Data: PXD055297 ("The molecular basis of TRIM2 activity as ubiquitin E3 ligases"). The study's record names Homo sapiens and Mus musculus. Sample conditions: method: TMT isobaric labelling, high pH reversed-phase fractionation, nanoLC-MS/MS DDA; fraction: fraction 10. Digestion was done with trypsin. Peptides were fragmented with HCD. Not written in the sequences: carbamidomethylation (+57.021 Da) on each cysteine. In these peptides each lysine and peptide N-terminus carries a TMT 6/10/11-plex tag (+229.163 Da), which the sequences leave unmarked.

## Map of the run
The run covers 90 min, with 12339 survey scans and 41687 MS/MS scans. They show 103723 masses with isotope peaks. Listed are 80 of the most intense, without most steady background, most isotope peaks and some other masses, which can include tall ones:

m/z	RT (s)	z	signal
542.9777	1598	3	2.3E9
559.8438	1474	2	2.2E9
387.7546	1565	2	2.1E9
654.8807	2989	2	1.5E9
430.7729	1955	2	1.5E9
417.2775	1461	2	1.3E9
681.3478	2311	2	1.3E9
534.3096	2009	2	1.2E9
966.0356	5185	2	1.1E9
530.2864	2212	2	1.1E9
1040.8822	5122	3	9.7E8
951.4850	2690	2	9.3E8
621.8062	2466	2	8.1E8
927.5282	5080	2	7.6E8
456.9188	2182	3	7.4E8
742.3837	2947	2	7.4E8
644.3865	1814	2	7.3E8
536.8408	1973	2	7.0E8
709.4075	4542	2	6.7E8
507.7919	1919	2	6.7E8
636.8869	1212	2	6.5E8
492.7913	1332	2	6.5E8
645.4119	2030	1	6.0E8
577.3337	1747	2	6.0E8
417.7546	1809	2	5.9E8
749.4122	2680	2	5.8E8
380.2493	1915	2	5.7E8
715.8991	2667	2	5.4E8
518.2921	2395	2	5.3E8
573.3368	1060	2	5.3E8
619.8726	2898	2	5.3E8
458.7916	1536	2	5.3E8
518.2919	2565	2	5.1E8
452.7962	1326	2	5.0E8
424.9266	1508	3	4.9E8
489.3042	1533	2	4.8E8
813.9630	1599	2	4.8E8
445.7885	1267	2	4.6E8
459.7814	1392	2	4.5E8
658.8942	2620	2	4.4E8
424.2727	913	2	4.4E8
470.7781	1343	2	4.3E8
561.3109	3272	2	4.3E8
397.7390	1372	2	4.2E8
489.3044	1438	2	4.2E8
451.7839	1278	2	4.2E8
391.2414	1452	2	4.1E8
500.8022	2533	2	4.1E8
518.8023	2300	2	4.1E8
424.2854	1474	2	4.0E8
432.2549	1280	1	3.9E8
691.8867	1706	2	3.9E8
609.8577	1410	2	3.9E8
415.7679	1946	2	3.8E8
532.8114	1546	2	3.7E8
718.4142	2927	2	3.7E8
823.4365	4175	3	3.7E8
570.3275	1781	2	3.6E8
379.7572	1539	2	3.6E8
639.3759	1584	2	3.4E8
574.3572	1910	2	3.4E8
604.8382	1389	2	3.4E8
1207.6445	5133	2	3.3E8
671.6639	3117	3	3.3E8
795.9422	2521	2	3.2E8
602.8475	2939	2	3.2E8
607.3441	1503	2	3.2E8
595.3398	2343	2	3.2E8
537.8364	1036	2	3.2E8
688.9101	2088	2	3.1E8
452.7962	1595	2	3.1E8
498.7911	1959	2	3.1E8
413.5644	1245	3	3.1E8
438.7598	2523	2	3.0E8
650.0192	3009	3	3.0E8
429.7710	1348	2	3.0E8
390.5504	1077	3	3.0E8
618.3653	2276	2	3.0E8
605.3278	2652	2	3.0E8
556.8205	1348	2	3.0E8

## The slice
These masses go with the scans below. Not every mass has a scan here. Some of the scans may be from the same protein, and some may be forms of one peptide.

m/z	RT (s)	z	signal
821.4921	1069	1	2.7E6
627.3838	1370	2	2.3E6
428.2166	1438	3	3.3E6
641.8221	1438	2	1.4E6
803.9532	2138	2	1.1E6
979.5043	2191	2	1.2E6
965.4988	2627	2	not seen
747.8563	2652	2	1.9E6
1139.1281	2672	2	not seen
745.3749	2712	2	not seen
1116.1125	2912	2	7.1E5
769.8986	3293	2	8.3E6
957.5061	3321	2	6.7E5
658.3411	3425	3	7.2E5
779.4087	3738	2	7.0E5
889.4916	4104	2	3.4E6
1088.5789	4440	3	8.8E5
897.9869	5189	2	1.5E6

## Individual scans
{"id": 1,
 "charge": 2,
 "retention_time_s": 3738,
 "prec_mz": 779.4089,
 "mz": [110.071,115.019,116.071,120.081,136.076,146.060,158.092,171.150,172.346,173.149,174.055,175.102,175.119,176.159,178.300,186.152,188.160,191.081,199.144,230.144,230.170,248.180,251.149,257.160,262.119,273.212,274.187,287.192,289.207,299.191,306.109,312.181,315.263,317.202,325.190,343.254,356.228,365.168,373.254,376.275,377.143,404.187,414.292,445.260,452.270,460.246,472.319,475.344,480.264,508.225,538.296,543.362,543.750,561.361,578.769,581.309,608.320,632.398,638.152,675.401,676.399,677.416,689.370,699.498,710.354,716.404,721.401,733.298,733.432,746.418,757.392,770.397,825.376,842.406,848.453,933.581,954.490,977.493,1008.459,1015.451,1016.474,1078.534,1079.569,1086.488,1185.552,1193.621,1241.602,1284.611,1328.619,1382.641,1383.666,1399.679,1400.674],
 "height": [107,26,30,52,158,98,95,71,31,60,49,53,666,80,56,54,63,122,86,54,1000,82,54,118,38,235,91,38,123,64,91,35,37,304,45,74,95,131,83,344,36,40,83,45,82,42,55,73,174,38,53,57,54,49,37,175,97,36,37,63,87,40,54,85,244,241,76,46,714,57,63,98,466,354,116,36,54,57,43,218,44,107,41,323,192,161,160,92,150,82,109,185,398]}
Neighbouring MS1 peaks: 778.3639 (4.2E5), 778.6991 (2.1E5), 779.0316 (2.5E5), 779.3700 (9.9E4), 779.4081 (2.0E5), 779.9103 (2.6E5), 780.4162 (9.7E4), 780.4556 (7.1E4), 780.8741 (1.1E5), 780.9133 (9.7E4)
Top hit: SYTEDW[Trp->Kynurenin]AVVVR, fairly high, 90%
Matched peaks:
175.119	y1 +R
274.187	y2 +V
373.254	y3 +V
472.319	y4 +V
543.362	y5 +A
733.432	y6 +W[Trp->Kynurenin]
848.453	y7 +D
977.493	y8 +E
1078.534	y9 +T
1241.602	y10 +Y
317.202	b1 +S
480.264	b2 +Y
581.309	b3 +T
710.354	b4 +E
825.376	b5 +D
1015.451	b6 +W[Trp->Kynurenin]
1086.488	b7 +A
1185.552	b8 +V
1284.611	b9 +V
1383.666	b10 +V
158.092	y1-NH3
257.160	y2-NH3
356.228	y3-NH3
716.404	y6-NH3
289.207	a1
452.270	a2
770.397	precursor-H2O++
171.150	internal VV-CO
199.144	internal VV
262.119	internal W[Trp->Kynurenin]A
306.109	internal DW[Trp->Kynurenin]
377.143	internal DW[Trp->Kynurenin]A
136.076	imm. Y
230.170	intact tag

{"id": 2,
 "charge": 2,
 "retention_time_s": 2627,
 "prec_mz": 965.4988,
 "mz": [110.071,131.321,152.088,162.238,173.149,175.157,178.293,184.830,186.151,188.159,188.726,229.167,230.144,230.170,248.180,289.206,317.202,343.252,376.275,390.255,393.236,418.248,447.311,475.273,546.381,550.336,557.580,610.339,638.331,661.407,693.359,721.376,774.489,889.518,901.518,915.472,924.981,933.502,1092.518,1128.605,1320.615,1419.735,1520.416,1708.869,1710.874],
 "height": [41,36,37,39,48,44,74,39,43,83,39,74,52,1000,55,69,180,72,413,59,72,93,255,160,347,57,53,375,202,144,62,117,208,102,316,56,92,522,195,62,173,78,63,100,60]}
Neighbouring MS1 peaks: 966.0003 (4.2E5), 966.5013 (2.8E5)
Top hit: STGYM[Oxidation]QQDLDVAK, high, 99%
Matched peaks:
376.275	y1 +K
447.311	y2 +A
546.381	y3 +V
661.407	y4 +D
774.489	y5 +L
889.518	y6 +D
317.202	b1 +S
418.248	b2 +T
475.273	b3 +G
638.331	b4 +Y
1128.605	y8-NH3
721.376	b5-CH4SO
1092.518	b8-CH4SO
289.206	a1
390.255	a2
610.339	a4
933.502	precursor-CH4SO++
230.170	intact tag

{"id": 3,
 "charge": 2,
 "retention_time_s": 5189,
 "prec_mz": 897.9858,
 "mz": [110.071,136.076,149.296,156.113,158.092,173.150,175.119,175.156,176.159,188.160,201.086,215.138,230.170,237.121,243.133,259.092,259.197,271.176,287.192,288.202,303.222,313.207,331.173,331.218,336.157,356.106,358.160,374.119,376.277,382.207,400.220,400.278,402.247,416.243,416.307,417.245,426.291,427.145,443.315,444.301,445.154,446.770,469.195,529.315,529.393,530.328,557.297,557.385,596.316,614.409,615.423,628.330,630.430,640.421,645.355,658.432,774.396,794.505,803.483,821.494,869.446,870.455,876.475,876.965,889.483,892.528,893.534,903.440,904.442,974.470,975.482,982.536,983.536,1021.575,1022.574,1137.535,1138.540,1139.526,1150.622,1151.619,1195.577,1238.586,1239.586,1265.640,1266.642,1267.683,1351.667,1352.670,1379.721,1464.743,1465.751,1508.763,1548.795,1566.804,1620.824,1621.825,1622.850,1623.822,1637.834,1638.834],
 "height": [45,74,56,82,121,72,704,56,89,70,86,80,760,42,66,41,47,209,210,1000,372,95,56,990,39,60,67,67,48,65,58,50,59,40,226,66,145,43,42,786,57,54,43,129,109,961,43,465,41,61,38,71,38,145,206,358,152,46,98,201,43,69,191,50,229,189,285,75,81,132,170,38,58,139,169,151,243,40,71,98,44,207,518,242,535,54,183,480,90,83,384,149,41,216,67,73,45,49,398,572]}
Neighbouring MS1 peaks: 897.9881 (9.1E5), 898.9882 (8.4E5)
Top hit: TILTYAEEDLELR, high, 99%
Matched peaks:
175.119	y1 +R
288.202	y2 +L
417.245	y3 +E
530.328	y4 +L
645.355	y5 +D
774.396	y6 +E
903.440	y7 +E
974.470	y8 +A
1137.535	y9 +Y
1238.586	y10 +T
1351.667	y11 +L
1464.743	y12 +I
331.218	b1 +T
444.301	b2 +I
557.385	b3 +L
658.432	b4 +T
821.494	b5 +Y
892.528	b6 +A
1021.575	b7 +E
1150.622	b8 +E
1265.640	b9 +D
158.092	y1-NH3
271.176	y2-NH3
400.220	y3-NH3
628.330	y5-NH3
426.291	b2-H2O
640.421	b4-H2O
803.483	b5-H2O
303.222	a1
416.307	a2
529.393	a3
201.086	internal AE
215.138	internal LT
243.133	internal LE
259.092	internal EE
336.157	internal TYA
356.106	internal EED-H2O
358.160	internal EDL
374.119	internal EED
445.154	internal AEED
136.076	imm. Y
230.170	intact tag
904.442	y7 iso1
1022.574	b7 iso1
1151.619	b8 iso1

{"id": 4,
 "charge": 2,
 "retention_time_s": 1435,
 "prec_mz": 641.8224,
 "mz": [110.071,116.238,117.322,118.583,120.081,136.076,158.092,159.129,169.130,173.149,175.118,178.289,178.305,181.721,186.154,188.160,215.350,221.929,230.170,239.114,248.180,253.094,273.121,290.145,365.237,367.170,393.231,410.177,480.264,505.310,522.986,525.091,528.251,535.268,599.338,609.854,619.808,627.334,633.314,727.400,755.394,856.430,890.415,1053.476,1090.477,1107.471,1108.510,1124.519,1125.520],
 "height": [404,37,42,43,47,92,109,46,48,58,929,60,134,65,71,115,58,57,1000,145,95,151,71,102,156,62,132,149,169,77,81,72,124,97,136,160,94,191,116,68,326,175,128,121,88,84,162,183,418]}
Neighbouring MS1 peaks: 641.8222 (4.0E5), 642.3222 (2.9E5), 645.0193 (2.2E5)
Top hit: YSFQTHDR, high, 99%
Matched peaks:
175.118	y1 +R
290.145	y2 +D
528.251	y4 +TH
890.415	y7 +SFQ
393.231	b1 +Y
480.264	b2 +S
627.334	b3 +F
755.394	b4 +Q
856.430	b5 +T
1108.510	b7 +HD
158.092	y1-NH3
273.121	y2-NH3
410.177	y3-NH3
365.237	a1
599.338	a3
727.400	a4
633.314	precursor-NH3++
239.114	internal TH
253.094	internal HD
367.170	internal QTH
110.071	imm. H
120.081	imm. F
136.076	imm. Y
230.170	intact tag

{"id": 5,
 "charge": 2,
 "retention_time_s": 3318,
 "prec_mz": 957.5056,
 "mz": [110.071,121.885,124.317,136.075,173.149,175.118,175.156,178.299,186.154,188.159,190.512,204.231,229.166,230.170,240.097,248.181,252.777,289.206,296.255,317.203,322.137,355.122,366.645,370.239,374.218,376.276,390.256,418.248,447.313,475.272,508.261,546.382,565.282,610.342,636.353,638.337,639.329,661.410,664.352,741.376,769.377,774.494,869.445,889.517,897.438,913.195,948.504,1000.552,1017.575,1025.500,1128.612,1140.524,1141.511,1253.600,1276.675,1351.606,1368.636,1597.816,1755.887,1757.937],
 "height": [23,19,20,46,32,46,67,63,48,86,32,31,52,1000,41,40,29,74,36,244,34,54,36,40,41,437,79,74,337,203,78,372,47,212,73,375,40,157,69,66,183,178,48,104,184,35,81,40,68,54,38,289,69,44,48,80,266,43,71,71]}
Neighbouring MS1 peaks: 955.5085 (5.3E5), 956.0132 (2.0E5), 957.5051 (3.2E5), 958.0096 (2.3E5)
Against scan 2, the neutral mass is about 15.99 Da lighter. The peaks in common include that scan's b3, b4, y1, y2, y3, y4, y5 and y6.
Top hit: STGYMQQDLDVAK, high, 99%
Matched peaks:
376.276	y1 +K
447.313	y2 +A
546.382	y3 +V
661.410	y4 +D
774.494	y5 +L
889.517	y6 +D
1017.575	y7 +Q
1276.675	y9 +MQ
1597.816	y12 +TGY
317.203	b1 +S
418.248	b2 +T
475.272	b3 +G
638.337	b4 +Y
769.377	b5 +M
897.438	b6 +Q
1025.500	b7 +Q
1140.524	b8 +D
1253.600	b9 +L
1368.636	b10 +D
1000.552	y7-NH3
1128.612	y8-NH3
1351.606	b10-NH3
289.206	a1
390.256	a2
610.342	a4
869.445	a6
948.504	precursor-H2O++
136.075	imm. Y
230.170	intact tag

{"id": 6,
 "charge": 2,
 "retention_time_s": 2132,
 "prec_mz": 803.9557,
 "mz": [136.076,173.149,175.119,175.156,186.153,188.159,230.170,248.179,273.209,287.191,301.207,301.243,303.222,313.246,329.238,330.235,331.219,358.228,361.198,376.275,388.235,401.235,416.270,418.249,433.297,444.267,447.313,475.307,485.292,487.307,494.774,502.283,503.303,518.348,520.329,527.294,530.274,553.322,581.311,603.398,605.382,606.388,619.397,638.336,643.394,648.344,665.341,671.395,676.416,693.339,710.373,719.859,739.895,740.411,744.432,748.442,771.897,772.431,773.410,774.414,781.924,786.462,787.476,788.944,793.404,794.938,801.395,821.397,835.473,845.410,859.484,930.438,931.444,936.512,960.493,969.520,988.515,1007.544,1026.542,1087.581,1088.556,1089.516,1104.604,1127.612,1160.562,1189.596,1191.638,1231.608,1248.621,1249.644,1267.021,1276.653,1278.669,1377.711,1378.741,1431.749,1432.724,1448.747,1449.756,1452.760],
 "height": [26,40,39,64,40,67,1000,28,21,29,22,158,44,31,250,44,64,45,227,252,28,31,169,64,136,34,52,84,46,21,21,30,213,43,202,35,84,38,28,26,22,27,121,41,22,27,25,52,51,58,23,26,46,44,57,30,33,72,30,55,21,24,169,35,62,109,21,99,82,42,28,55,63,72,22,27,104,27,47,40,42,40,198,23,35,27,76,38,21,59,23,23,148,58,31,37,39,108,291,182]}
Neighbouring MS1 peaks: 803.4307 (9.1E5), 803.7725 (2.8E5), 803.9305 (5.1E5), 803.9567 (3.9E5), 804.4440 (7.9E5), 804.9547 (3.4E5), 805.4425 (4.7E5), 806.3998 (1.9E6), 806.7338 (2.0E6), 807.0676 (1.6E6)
Top hit: VSSPATSEVSGK, high, 99%
Matched peaks:
376.275	y1 +K
433.297	y2 +G
520.329	y3 +S
619.397	y4 +V
748.442	y5 +E
835.473	y6 +S
936.512	y7 +T
1104.604	y9 +PA
1191.638	y10 +S
1278.669	y11 +S
329.238	b1 +V
416.270	b2 +S
503.303	b3 +S
671.395	b5 +PA
772.431	b6 +T
988.515	b8 +SE
1087.581	b9 +V
485.292	b3-H2O
301.243	a1
475.307	a3
643.394	a5
230.170	intact tag
Looks chimeric with: TSYGYEASAAK (2+), giving b2 418.249, y2 447.313, y3 518.348, b3 581.311, y4 605.382, b4 638.336, y5 676.416, b5 801.395, b6 930.438

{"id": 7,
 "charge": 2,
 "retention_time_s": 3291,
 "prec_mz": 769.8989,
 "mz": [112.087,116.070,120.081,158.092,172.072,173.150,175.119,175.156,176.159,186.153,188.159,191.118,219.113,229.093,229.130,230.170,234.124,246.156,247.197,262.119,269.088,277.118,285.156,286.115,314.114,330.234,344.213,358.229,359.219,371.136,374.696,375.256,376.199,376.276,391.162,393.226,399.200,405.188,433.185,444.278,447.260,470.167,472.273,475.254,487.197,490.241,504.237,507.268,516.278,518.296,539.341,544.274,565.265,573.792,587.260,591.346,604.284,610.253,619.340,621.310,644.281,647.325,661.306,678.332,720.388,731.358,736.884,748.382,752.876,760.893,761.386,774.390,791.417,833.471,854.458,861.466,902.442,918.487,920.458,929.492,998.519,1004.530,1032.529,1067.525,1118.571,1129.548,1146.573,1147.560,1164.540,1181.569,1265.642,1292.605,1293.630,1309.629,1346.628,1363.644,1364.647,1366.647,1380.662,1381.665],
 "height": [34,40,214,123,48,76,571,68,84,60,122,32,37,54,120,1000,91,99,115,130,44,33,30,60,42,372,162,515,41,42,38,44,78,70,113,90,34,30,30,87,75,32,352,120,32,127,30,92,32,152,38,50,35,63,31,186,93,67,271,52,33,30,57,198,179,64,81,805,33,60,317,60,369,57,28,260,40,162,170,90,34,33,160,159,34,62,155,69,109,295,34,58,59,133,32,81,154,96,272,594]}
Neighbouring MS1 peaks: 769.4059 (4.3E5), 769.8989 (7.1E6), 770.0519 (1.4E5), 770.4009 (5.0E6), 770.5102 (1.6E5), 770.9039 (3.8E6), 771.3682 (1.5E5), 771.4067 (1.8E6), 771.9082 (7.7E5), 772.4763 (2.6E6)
Top hit: QNFEIGNNFAR, high, 99%
Matched peaks:
175.119	y1 +R
246.156	y2 +A
393.226	y3 +F
507.268	y4 +N
621.310	y5 +N
678.332	y6 +G
791.417	y7 +I
920.458	y8 +E
1067.525	y9 +F
1181.569	y10 +N
358.229	b1 +Q
472.273	b2 +N
619.340	b3 +F
748.382	b4 +E
861.466	b5 +I
918.487	b6 +G
1032.529	b7 +N
1146.573	b8 +N
1293.630	b9 +F
158.092	y1-NH3
229.130	y2-NH3
376.199	y3-NH3
490.241	y4-NH3
604.284	y5-NH3
661.306	y6-NH3
774.390	y7-NH3
902.442	y8-H2O
1164.540	y10-NH3
731.358	b4-NH3
1129.548	b8-NH3
330.234	a1
444.278	a2
591.346	a3
720.388	a4
833.471	a5
1004.530	a7
1118.571	a8
1265.642	a9
760.893	precursor-H2O++
761.386	precursor-NH3++
172.072	internal GN
191.118	internal FA-CO
219.113	internal FA
229.093	internal NN
234.124	internal NF-CO
262.119	internal NF
277.118	internal FE
285.156	internal IGN
286.115	internal GNN
391.162	internal NFE
399.200	internal IGNN
433.185	internal GNNF
112.087	imm. R-NH3
120.081	imm. F
230.170	intact tag

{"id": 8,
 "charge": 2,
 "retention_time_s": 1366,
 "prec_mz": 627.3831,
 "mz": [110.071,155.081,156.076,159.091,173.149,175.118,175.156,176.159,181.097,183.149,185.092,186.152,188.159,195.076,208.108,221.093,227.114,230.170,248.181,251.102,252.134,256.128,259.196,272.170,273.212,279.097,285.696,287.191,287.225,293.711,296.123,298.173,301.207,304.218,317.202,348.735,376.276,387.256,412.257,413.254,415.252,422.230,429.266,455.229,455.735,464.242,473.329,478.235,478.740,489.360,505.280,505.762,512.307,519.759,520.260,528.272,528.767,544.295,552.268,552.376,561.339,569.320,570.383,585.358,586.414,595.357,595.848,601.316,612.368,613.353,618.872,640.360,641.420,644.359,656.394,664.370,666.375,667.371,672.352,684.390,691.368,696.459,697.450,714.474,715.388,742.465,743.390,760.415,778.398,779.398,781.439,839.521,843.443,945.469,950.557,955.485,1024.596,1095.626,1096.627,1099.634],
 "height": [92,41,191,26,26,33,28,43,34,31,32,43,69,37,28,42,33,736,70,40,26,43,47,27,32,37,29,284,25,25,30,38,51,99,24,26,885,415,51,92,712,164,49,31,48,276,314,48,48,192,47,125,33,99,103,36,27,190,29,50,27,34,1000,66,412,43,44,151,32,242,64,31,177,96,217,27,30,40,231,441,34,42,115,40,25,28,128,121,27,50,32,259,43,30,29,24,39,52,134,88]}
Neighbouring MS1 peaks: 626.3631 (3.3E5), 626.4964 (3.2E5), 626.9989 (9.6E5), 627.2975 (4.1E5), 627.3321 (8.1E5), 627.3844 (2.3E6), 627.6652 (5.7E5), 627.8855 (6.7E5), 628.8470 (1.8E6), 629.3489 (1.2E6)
Top hit: GQPTAPPK, high, 99%
Matched peaks:
376.276	y1 +K
473.329	y2 +P
570.383	y3 +P
641.420	y4 +A
742.465	y5 +T
839.521	y6 +P
287.191	b1 +G
415.252	b2 +Q
512.307	b3 +P
613.353	b4 +T
684.390	b5 +A
781.439	b6 +P
552.376	y3-H2O
950.557	y7-NH3
666.375	b5-H2O
259.196	a1
387.256	a2
585.358	a4
656.394	a5
618.872	precursor-NH3++
230.170	intact tag

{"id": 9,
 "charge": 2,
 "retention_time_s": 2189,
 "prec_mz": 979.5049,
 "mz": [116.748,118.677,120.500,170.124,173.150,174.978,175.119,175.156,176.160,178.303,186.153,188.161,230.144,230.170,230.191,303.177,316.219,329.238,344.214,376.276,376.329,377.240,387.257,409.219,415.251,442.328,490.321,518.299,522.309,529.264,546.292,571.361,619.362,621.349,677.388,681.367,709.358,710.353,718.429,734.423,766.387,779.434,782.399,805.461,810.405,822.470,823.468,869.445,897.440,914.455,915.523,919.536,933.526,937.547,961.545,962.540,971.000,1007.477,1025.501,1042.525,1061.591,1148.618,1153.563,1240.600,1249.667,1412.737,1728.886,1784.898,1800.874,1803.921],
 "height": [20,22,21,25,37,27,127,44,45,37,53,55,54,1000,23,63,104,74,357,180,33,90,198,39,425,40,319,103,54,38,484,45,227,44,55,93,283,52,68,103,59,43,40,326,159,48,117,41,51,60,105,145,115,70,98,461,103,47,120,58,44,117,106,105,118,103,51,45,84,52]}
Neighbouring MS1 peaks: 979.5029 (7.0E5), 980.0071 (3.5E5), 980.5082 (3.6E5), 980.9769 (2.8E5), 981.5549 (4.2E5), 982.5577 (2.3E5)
Top hit: NAMYTSQQSVENK, high, 99%
Matched peaks:
376.276	y1 +K
490.321	y2 +N
619.362	y3 +E
718.429	y4 +V
805.461	y5 +S
933.526	y6 +Q
1061.591	y7 +Q
1148.618	y8 +S
1249.667	y9 +T
1412.737	y10 +Y
344.214	b1 +N
415.251	b2 +A
546.292	b3 +M
709.358	b4 +Y
810.405	b5 +T
897.440	b6 +S
1025.501	b7 +Q
1153.563	b8 +Q
1240.600	b9 +S
915.523	y6-H2O
529.264	b3-NH3
1007.477	b7-H2O
316.219	a1
387.257	a2
518.299	a3
681.367	a4
869.445	a6
971.000	precursor-NH3++
230.170	intact tag

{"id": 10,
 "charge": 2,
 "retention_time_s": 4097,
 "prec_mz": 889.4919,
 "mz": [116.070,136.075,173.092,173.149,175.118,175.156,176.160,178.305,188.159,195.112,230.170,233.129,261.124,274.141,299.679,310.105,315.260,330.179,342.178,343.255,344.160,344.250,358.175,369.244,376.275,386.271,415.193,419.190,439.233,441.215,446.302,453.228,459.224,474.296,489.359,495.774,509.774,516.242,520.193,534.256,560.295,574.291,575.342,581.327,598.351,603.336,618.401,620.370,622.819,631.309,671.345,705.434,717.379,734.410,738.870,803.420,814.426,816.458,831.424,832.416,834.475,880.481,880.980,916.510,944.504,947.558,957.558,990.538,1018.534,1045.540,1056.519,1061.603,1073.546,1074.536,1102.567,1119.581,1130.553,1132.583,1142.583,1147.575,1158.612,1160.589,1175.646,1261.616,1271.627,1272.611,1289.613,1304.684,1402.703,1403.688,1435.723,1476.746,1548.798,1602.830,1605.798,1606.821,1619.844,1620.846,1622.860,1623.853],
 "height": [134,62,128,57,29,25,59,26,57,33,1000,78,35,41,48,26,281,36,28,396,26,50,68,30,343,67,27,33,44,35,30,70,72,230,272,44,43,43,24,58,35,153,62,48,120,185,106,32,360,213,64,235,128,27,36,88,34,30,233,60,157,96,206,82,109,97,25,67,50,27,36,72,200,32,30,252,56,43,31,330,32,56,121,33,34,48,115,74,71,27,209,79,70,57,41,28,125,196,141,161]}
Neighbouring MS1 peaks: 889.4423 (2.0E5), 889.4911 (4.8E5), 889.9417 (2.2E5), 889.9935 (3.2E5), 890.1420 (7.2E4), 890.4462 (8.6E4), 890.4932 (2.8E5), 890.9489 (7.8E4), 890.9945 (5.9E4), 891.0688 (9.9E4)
Top hit: IMENNLESELK, high, 99%
Matched peaks:
376.275	y1 +K
489.359	y2 +L
618.401	y3 +E
705.434	y4 +S
834.475	y5 +E
947.558	y6 +L
1061.603	y7 +N
1175.646	y8 +N
1304.684	y9 +E
1435.723	y10 +M
343.255	b1 +I
474.296	b2 +M
603.336	b3 +E
717.379	b4 +N
831.424	b5 +N
944.504	b6 +L
1073.546	b7 +E
1160.589	b8 +S
1289.613	b9 +E
1402.703	b10 +L
816.458	y5-H2O
1158.612	y8-NH3
1056.519	b7-NH3
315.260	a1
446.302	a2
575.342	a3
916.510	a6
1132.583	a8
880.481	precursor-H2O++
880.980	precursor-NH3++
342.178	internal NNL
230.170	intact tag

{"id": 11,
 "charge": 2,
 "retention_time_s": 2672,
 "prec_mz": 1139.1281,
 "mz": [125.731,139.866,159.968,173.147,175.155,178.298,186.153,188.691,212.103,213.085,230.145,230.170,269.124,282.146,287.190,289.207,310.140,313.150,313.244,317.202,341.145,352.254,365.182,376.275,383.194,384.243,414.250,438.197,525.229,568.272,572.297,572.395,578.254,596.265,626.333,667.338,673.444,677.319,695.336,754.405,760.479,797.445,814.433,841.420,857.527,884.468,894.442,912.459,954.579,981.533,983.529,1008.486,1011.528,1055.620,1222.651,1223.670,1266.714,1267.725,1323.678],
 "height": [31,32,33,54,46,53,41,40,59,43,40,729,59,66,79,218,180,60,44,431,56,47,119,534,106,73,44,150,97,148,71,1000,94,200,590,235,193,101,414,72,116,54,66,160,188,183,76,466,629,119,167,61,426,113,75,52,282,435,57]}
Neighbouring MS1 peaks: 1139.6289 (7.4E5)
Top hit: SPPDQSAVPNTPPSTPVK, high, 99%
Matched peaks:
376.275	y1 +K
572.395	y3 +PV
673.444	y4 +T
760.479	y5 +S
857.527	y6 +P
954.579	y7 +P
1055.620	y8 +T
1266.714	y10 +PN
317.202	b1 +S
414.250	b2 +P
626.333	b4 +PD
841.420	b6 +QS
912.459	b7 +A
1011.528	b8 +V
1323.678	b11 +PNT
894.442	b7-H2O
289.207	a1
884.468	a7
983.529	a8
212.103	internal PN
213.085	internal PD
282.146	internal PPS
310.140	internal PPD
313.150	internal PNT
341.145	internal PDQ
383.194	internal TPPS
438.197	internal PPDQ
525.229	internal PPDQS
596.265	internal PPDQSA
230.170	intact tag
1267.725	y10 iso1

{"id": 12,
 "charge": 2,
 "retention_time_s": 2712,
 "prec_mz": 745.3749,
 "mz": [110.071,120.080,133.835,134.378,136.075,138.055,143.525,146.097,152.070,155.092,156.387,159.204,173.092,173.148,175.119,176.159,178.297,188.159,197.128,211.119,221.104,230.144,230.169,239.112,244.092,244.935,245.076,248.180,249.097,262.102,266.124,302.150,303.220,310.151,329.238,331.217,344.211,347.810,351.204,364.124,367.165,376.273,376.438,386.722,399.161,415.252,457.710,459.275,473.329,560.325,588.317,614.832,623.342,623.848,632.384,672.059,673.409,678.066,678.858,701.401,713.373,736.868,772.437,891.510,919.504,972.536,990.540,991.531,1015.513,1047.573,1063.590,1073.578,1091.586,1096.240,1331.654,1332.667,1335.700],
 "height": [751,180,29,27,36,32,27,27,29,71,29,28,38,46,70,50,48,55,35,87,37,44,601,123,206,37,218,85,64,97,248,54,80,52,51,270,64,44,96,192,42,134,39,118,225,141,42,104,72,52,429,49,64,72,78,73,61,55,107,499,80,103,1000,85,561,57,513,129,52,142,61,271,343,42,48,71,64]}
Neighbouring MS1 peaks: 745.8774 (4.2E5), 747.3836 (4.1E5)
Top hit: TQELAFATHQD, high, 99%
Matched peaks:
262.102	y2 +QD
399.161	y3 +H
331.217	b1 +T
459.275	b2 +Q
588.317	b3 +E
701.401	b4 +L
772.437	b5 +A
919.504	b6 +F
990.540	b7 +A
1091.586	b8 +T
614.832	b9++ +H
678.858	b10++ +Q
244.092	y2-H2O
245.076	y2-NH3
972.536	b7-H2O
1073.578	b8-H2O
303.220	a1
560.325	a3
673.409	a4
891.510	a6
1063.590	a8
736.868	precursor-NH3++
173.092	internal AT
211.119	internal TH-CO
221.104	internal TH-H2O
239.112	internal TH
266.124	internal HQ
310.151	internal ATH
110.071	imm. H
120.080	imm. F
230.169	intact tag

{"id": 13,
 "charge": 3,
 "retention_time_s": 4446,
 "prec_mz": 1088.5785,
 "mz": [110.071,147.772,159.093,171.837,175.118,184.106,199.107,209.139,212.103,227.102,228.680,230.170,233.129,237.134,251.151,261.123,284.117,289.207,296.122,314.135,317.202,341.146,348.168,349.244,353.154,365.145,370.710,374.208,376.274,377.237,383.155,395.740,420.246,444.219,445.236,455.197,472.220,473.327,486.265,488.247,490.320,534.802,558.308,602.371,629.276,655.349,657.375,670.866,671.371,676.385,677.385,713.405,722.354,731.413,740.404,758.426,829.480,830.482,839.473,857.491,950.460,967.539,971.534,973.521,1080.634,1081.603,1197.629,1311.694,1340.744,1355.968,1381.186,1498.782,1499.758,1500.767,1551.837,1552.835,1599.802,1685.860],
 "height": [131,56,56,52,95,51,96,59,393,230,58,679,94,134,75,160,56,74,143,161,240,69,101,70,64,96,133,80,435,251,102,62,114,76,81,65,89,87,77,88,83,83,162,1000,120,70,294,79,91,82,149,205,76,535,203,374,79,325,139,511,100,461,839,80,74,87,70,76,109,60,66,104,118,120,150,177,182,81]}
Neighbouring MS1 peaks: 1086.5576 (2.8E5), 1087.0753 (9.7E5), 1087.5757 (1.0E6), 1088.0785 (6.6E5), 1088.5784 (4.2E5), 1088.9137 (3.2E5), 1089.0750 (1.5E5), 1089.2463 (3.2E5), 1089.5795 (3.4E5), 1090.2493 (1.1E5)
Top hit: SPGSVTVNPESSVEIPNPYLHVEPEK, high, 99%
Matched peaks:
376.274	y1 +K
602.371	y3 +PE
731.413	y4 +E
830.482	y5 +V
967.539	y6 +H
1080.634	y7 +L
1340.744	y9 +PY
670.866	y9++
1551.837	y11 +PN
317.202	b1 +S
558.308	b4 +PGS
657.375	b5 +V
758.426	b6 +T
857.491	b7 +V
971.534	b8 +N
1197.629	b10 +PE
1599.802	b14
713.405	y4-H2O
740.404	b6-H2O
839.473	b7-H2O
289.207	a1
184.106	internal NP-CO
199.107	internal PE-CO
209.139	internal HV-CO
212.103	internal NP
227.102	internal PE
233.129	internal PY-CO
237.134	internal HV
251.151	internal LH
261.123	internal PY
296.122	internal PES-H2O
314.135	internal PES
341.146	internal NPE
374.208	internal PYL
472.220	internal PNPY
488.247	internal NPYL
629.276	internal PESSVE
110.071	imm. H
230.170	intact tag
671.371	y9++ iso1
1552.835	y11 iso1

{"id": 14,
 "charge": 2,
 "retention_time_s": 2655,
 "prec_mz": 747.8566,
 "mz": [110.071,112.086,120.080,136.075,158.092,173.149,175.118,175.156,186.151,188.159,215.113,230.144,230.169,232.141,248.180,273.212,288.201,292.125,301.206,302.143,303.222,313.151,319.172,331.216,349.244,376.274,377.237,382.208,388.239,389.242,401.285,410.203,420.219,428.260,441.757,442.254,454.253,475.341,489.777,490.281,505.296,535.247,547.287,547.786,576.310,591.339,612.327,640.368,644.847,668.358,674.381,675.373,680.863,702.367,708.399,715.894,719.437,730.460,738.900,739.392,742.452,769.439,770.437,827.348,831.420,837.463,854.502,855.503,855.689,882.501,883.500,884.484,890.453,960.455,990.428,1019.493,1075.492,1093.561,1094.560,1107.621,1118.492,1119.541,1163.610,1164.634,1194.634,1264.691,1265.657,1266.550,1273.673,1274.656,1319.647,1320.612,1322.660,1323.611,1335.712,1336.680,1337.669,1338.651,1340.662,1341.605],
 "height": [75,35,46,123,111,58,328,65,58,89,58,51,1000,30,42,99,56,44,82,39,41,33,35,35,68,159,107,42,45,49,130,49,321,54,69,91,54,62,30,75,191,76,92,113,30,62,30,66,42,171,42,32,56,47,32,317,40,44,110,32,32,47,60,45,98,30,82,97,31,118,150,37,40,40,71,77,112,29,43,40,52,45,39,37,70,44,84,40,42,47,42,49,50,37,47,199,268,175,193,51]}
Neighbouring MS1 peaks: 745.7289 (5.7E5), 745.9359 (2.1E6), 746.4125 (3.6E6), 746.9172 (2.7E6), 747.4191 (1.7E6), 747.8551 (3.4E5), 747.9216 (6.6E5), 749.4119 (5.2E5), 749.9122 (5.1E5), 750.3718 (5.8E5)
Top hit: FQYYEDTSGR, high, 99%
Matched peaks:
175.118	y1 +R
232.141	y2 +G
319.172	y3 +S
420.219	y4 +T
535.247	y5 +D
827.348	y7 +YE
990.428	y8 +Y
377.237	b1 +F
505.296	b2 +Q
668.358	b3 +Y
831.420	b4 +Y
960.455	b5 +E
1075.492	b6 +D
1320.612	b9 +TSG
158.092	y1-NH3
215.113	y2-NH3
302.143	y3-NH3
349.244	a1
640.368	a3
112.086	imm. R-NH3
120.080	imm. F
136.075	imm. Y
230.169	intact tag

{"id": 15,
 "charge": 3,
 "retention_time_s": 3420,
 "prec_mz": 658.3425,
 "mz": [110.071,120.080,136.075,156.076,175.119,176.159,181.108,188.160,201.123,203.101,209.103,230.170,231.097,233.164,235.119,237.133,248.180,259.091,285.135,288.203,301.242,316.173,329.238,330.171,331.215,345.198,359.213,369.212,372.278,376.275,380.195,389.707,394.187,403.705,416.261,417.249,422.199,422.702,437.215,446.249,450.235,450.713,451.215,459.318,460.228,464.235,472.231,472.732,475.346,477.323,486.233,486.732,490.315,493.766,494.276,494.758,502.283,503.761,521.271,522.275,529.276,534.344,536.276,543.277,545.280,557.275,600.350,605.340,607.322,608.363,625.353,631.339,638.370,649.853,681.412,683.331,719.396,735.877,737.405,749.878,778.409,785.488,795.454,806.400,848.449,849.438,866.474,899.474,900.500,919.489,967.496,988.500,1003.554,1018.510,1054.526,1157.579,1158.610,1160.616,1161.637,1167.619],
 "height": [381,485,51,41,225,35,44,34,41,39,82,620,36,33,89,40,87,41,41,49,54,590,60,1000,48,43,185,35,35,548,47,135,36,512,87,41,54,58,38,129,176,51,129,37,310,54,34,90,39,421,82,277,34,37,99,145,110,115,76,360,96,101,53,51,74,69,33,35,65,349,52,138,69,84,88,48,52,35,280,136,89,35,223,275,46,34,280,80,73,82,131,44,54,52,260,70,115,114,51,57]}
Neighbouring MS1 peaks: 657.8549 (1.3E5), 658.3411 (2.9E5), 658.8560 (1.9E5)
Top hit: EYHFISTEEMTK, high, 99%
Matched peaks:
376.275	y1 +K
477.323	y2 +T
608.363	y3 +M
737.405	y4 +E
967.496	y6 +TE
1054.526	y7 +S
1167.619	y8 +I
359.213	b1 +E
522.275	b2 +Y
330.171	b3++ +H
806.400	b4 +F
403.705	b4++
919.489	b5 +I
503.761	b6++ +S
683.331	b9++ +TEE
719.396	y4-H2O
988.500	b6-H2O
494.758	b6-H2O++
545.280	b7-H2O++
331.215	a1
494.276	a2
631.339	a3
778.409	a4
201.123	internal IS
203.101	internal TE-CO
231.097	internal TE
259.091	internal EE
285.135	internal HF
110.071	imm. H
120.080	imm. F
136.075	imm. Y
230.170	intact tag

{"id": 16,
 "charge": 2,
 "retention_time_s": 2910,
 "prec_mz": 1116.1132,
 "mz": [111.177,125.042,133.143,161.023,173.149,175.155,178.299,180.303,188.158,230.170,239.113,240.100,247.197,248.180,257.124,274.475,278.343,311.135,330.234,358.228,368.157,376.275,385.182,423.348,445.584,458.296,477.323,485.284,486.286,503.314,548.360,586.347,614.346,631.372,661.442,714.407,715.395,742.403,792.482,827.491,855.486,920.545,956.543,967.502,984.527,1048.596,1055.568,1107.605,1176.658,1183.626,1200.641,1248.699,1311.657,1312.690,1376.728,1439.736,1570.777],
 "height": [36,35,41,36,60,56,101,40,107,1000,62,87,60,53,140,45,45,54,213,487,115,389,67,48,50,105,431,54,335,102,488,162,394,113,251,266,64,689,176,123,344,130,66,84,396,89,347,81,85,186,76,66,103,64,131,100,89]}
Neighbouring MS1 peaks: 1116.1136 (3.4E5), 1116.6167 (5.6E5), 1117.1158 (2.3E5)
Top hit: QQQQIEAQQQMLATK, high, 99%
Matched peaks:
376.275	y1 +K
477.323	y2 +T
548.360	y3 +A
661.442	y4 +L
792.482	y5 +M
920.545	y6 +Q
1048.596	y7 +Q
1176.658	y8 +Q
1376.728	y10 +EA
358.228	b1 +Q
486.286	b2 +Q
614.346	b3 +Q
742.403	b4 +Q
855.486	b5 +I
984.527	b6 +E
1055.568	b7 +A
1183.626	b8 +Q
1439.736	b10 +QQ
1570.777	b11 +M
967.502	b6-NH3
330.234	a1
458.296	a2
586.347	a3
714.407	a4
827.491	a5
1107.605	precursor-NH3++
257.124	internal QQ
385.182	internal QQQ
230.170	intact tag

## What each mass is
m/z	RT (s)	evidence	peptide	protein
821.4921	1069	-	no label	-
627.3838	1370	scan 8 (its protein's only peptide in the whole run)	GQPTAPPK	Grk6 (rests on one peptide)
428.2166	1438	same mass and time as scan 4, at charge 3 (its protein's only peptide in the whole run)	YSFQTHDR	Akt1 (rests on one peptide)
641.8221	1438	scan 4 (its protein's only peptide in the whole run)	YSFQTHDR	Akt1 (rests on one peptide)
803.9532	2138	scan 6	VSSPATSEVSGK	Ttc28
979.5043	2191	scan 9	NAMYTSQQSVENK	Ttc28
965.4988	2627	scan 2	STGYM[Oxidation]QQDLDVAK	Ttc28
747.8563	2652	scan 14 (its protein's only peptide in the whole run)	FQYYEDTSGR	Itgb3 (rests on one peptide)
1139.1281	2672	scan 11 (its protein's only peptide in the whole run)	SPPDQSAVPNTPPSTPVK	Add1 (rests on one peptide)
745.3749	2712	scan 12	TQELAFATHQD	Dock7
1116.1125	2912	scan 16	QQQQIEAQQQMLATK	Tp53bp2
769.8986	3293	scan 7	QNFEIGNNFAR	Dock7
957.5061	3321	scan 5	STGYMQQDLDVAK	Ttc28
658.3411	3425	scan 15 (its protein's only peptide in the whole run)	EYHFISTEEMTK	Mpp1 (rests on one peptide)
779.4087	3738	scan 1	SYTEDW[Trp->Kynurenin]AVVVR	Dock7
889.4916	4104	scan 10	IMENNLESELK	Dock7
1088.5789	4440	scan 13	SPGSVTVNPESSVEIPNPYLHVEPEK	Tp53bp2
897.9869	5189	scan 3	TILTYAEEDLELR	Dock7

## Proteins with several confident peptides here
- Scans 1, 3, 7, 10 and 12: 5 peptides of Dedicator of cytokinesis protein 7 (Dock7, Q8R1A4). These scans cover residues 119-129, 761-771, 1572-1582, 1612-1624 and 1994-2004 of its 2130 residues.
- Scans 2, 5, 6 and 9: 3 peptides of Tetratricopeptide repeat protein 28 (Ttc28, Q80XJ3). These scans cover residues 247-259, 1756-1768 and 2237-2248 of its 2450 residues.
- Scans 13 and 16: 2 peptides of Apoptosis-stimulating of p53 protein 2 (Tp53bp2, Q8CG79). These scans cover residues 138-152 and 773-798 of its 1128 residues.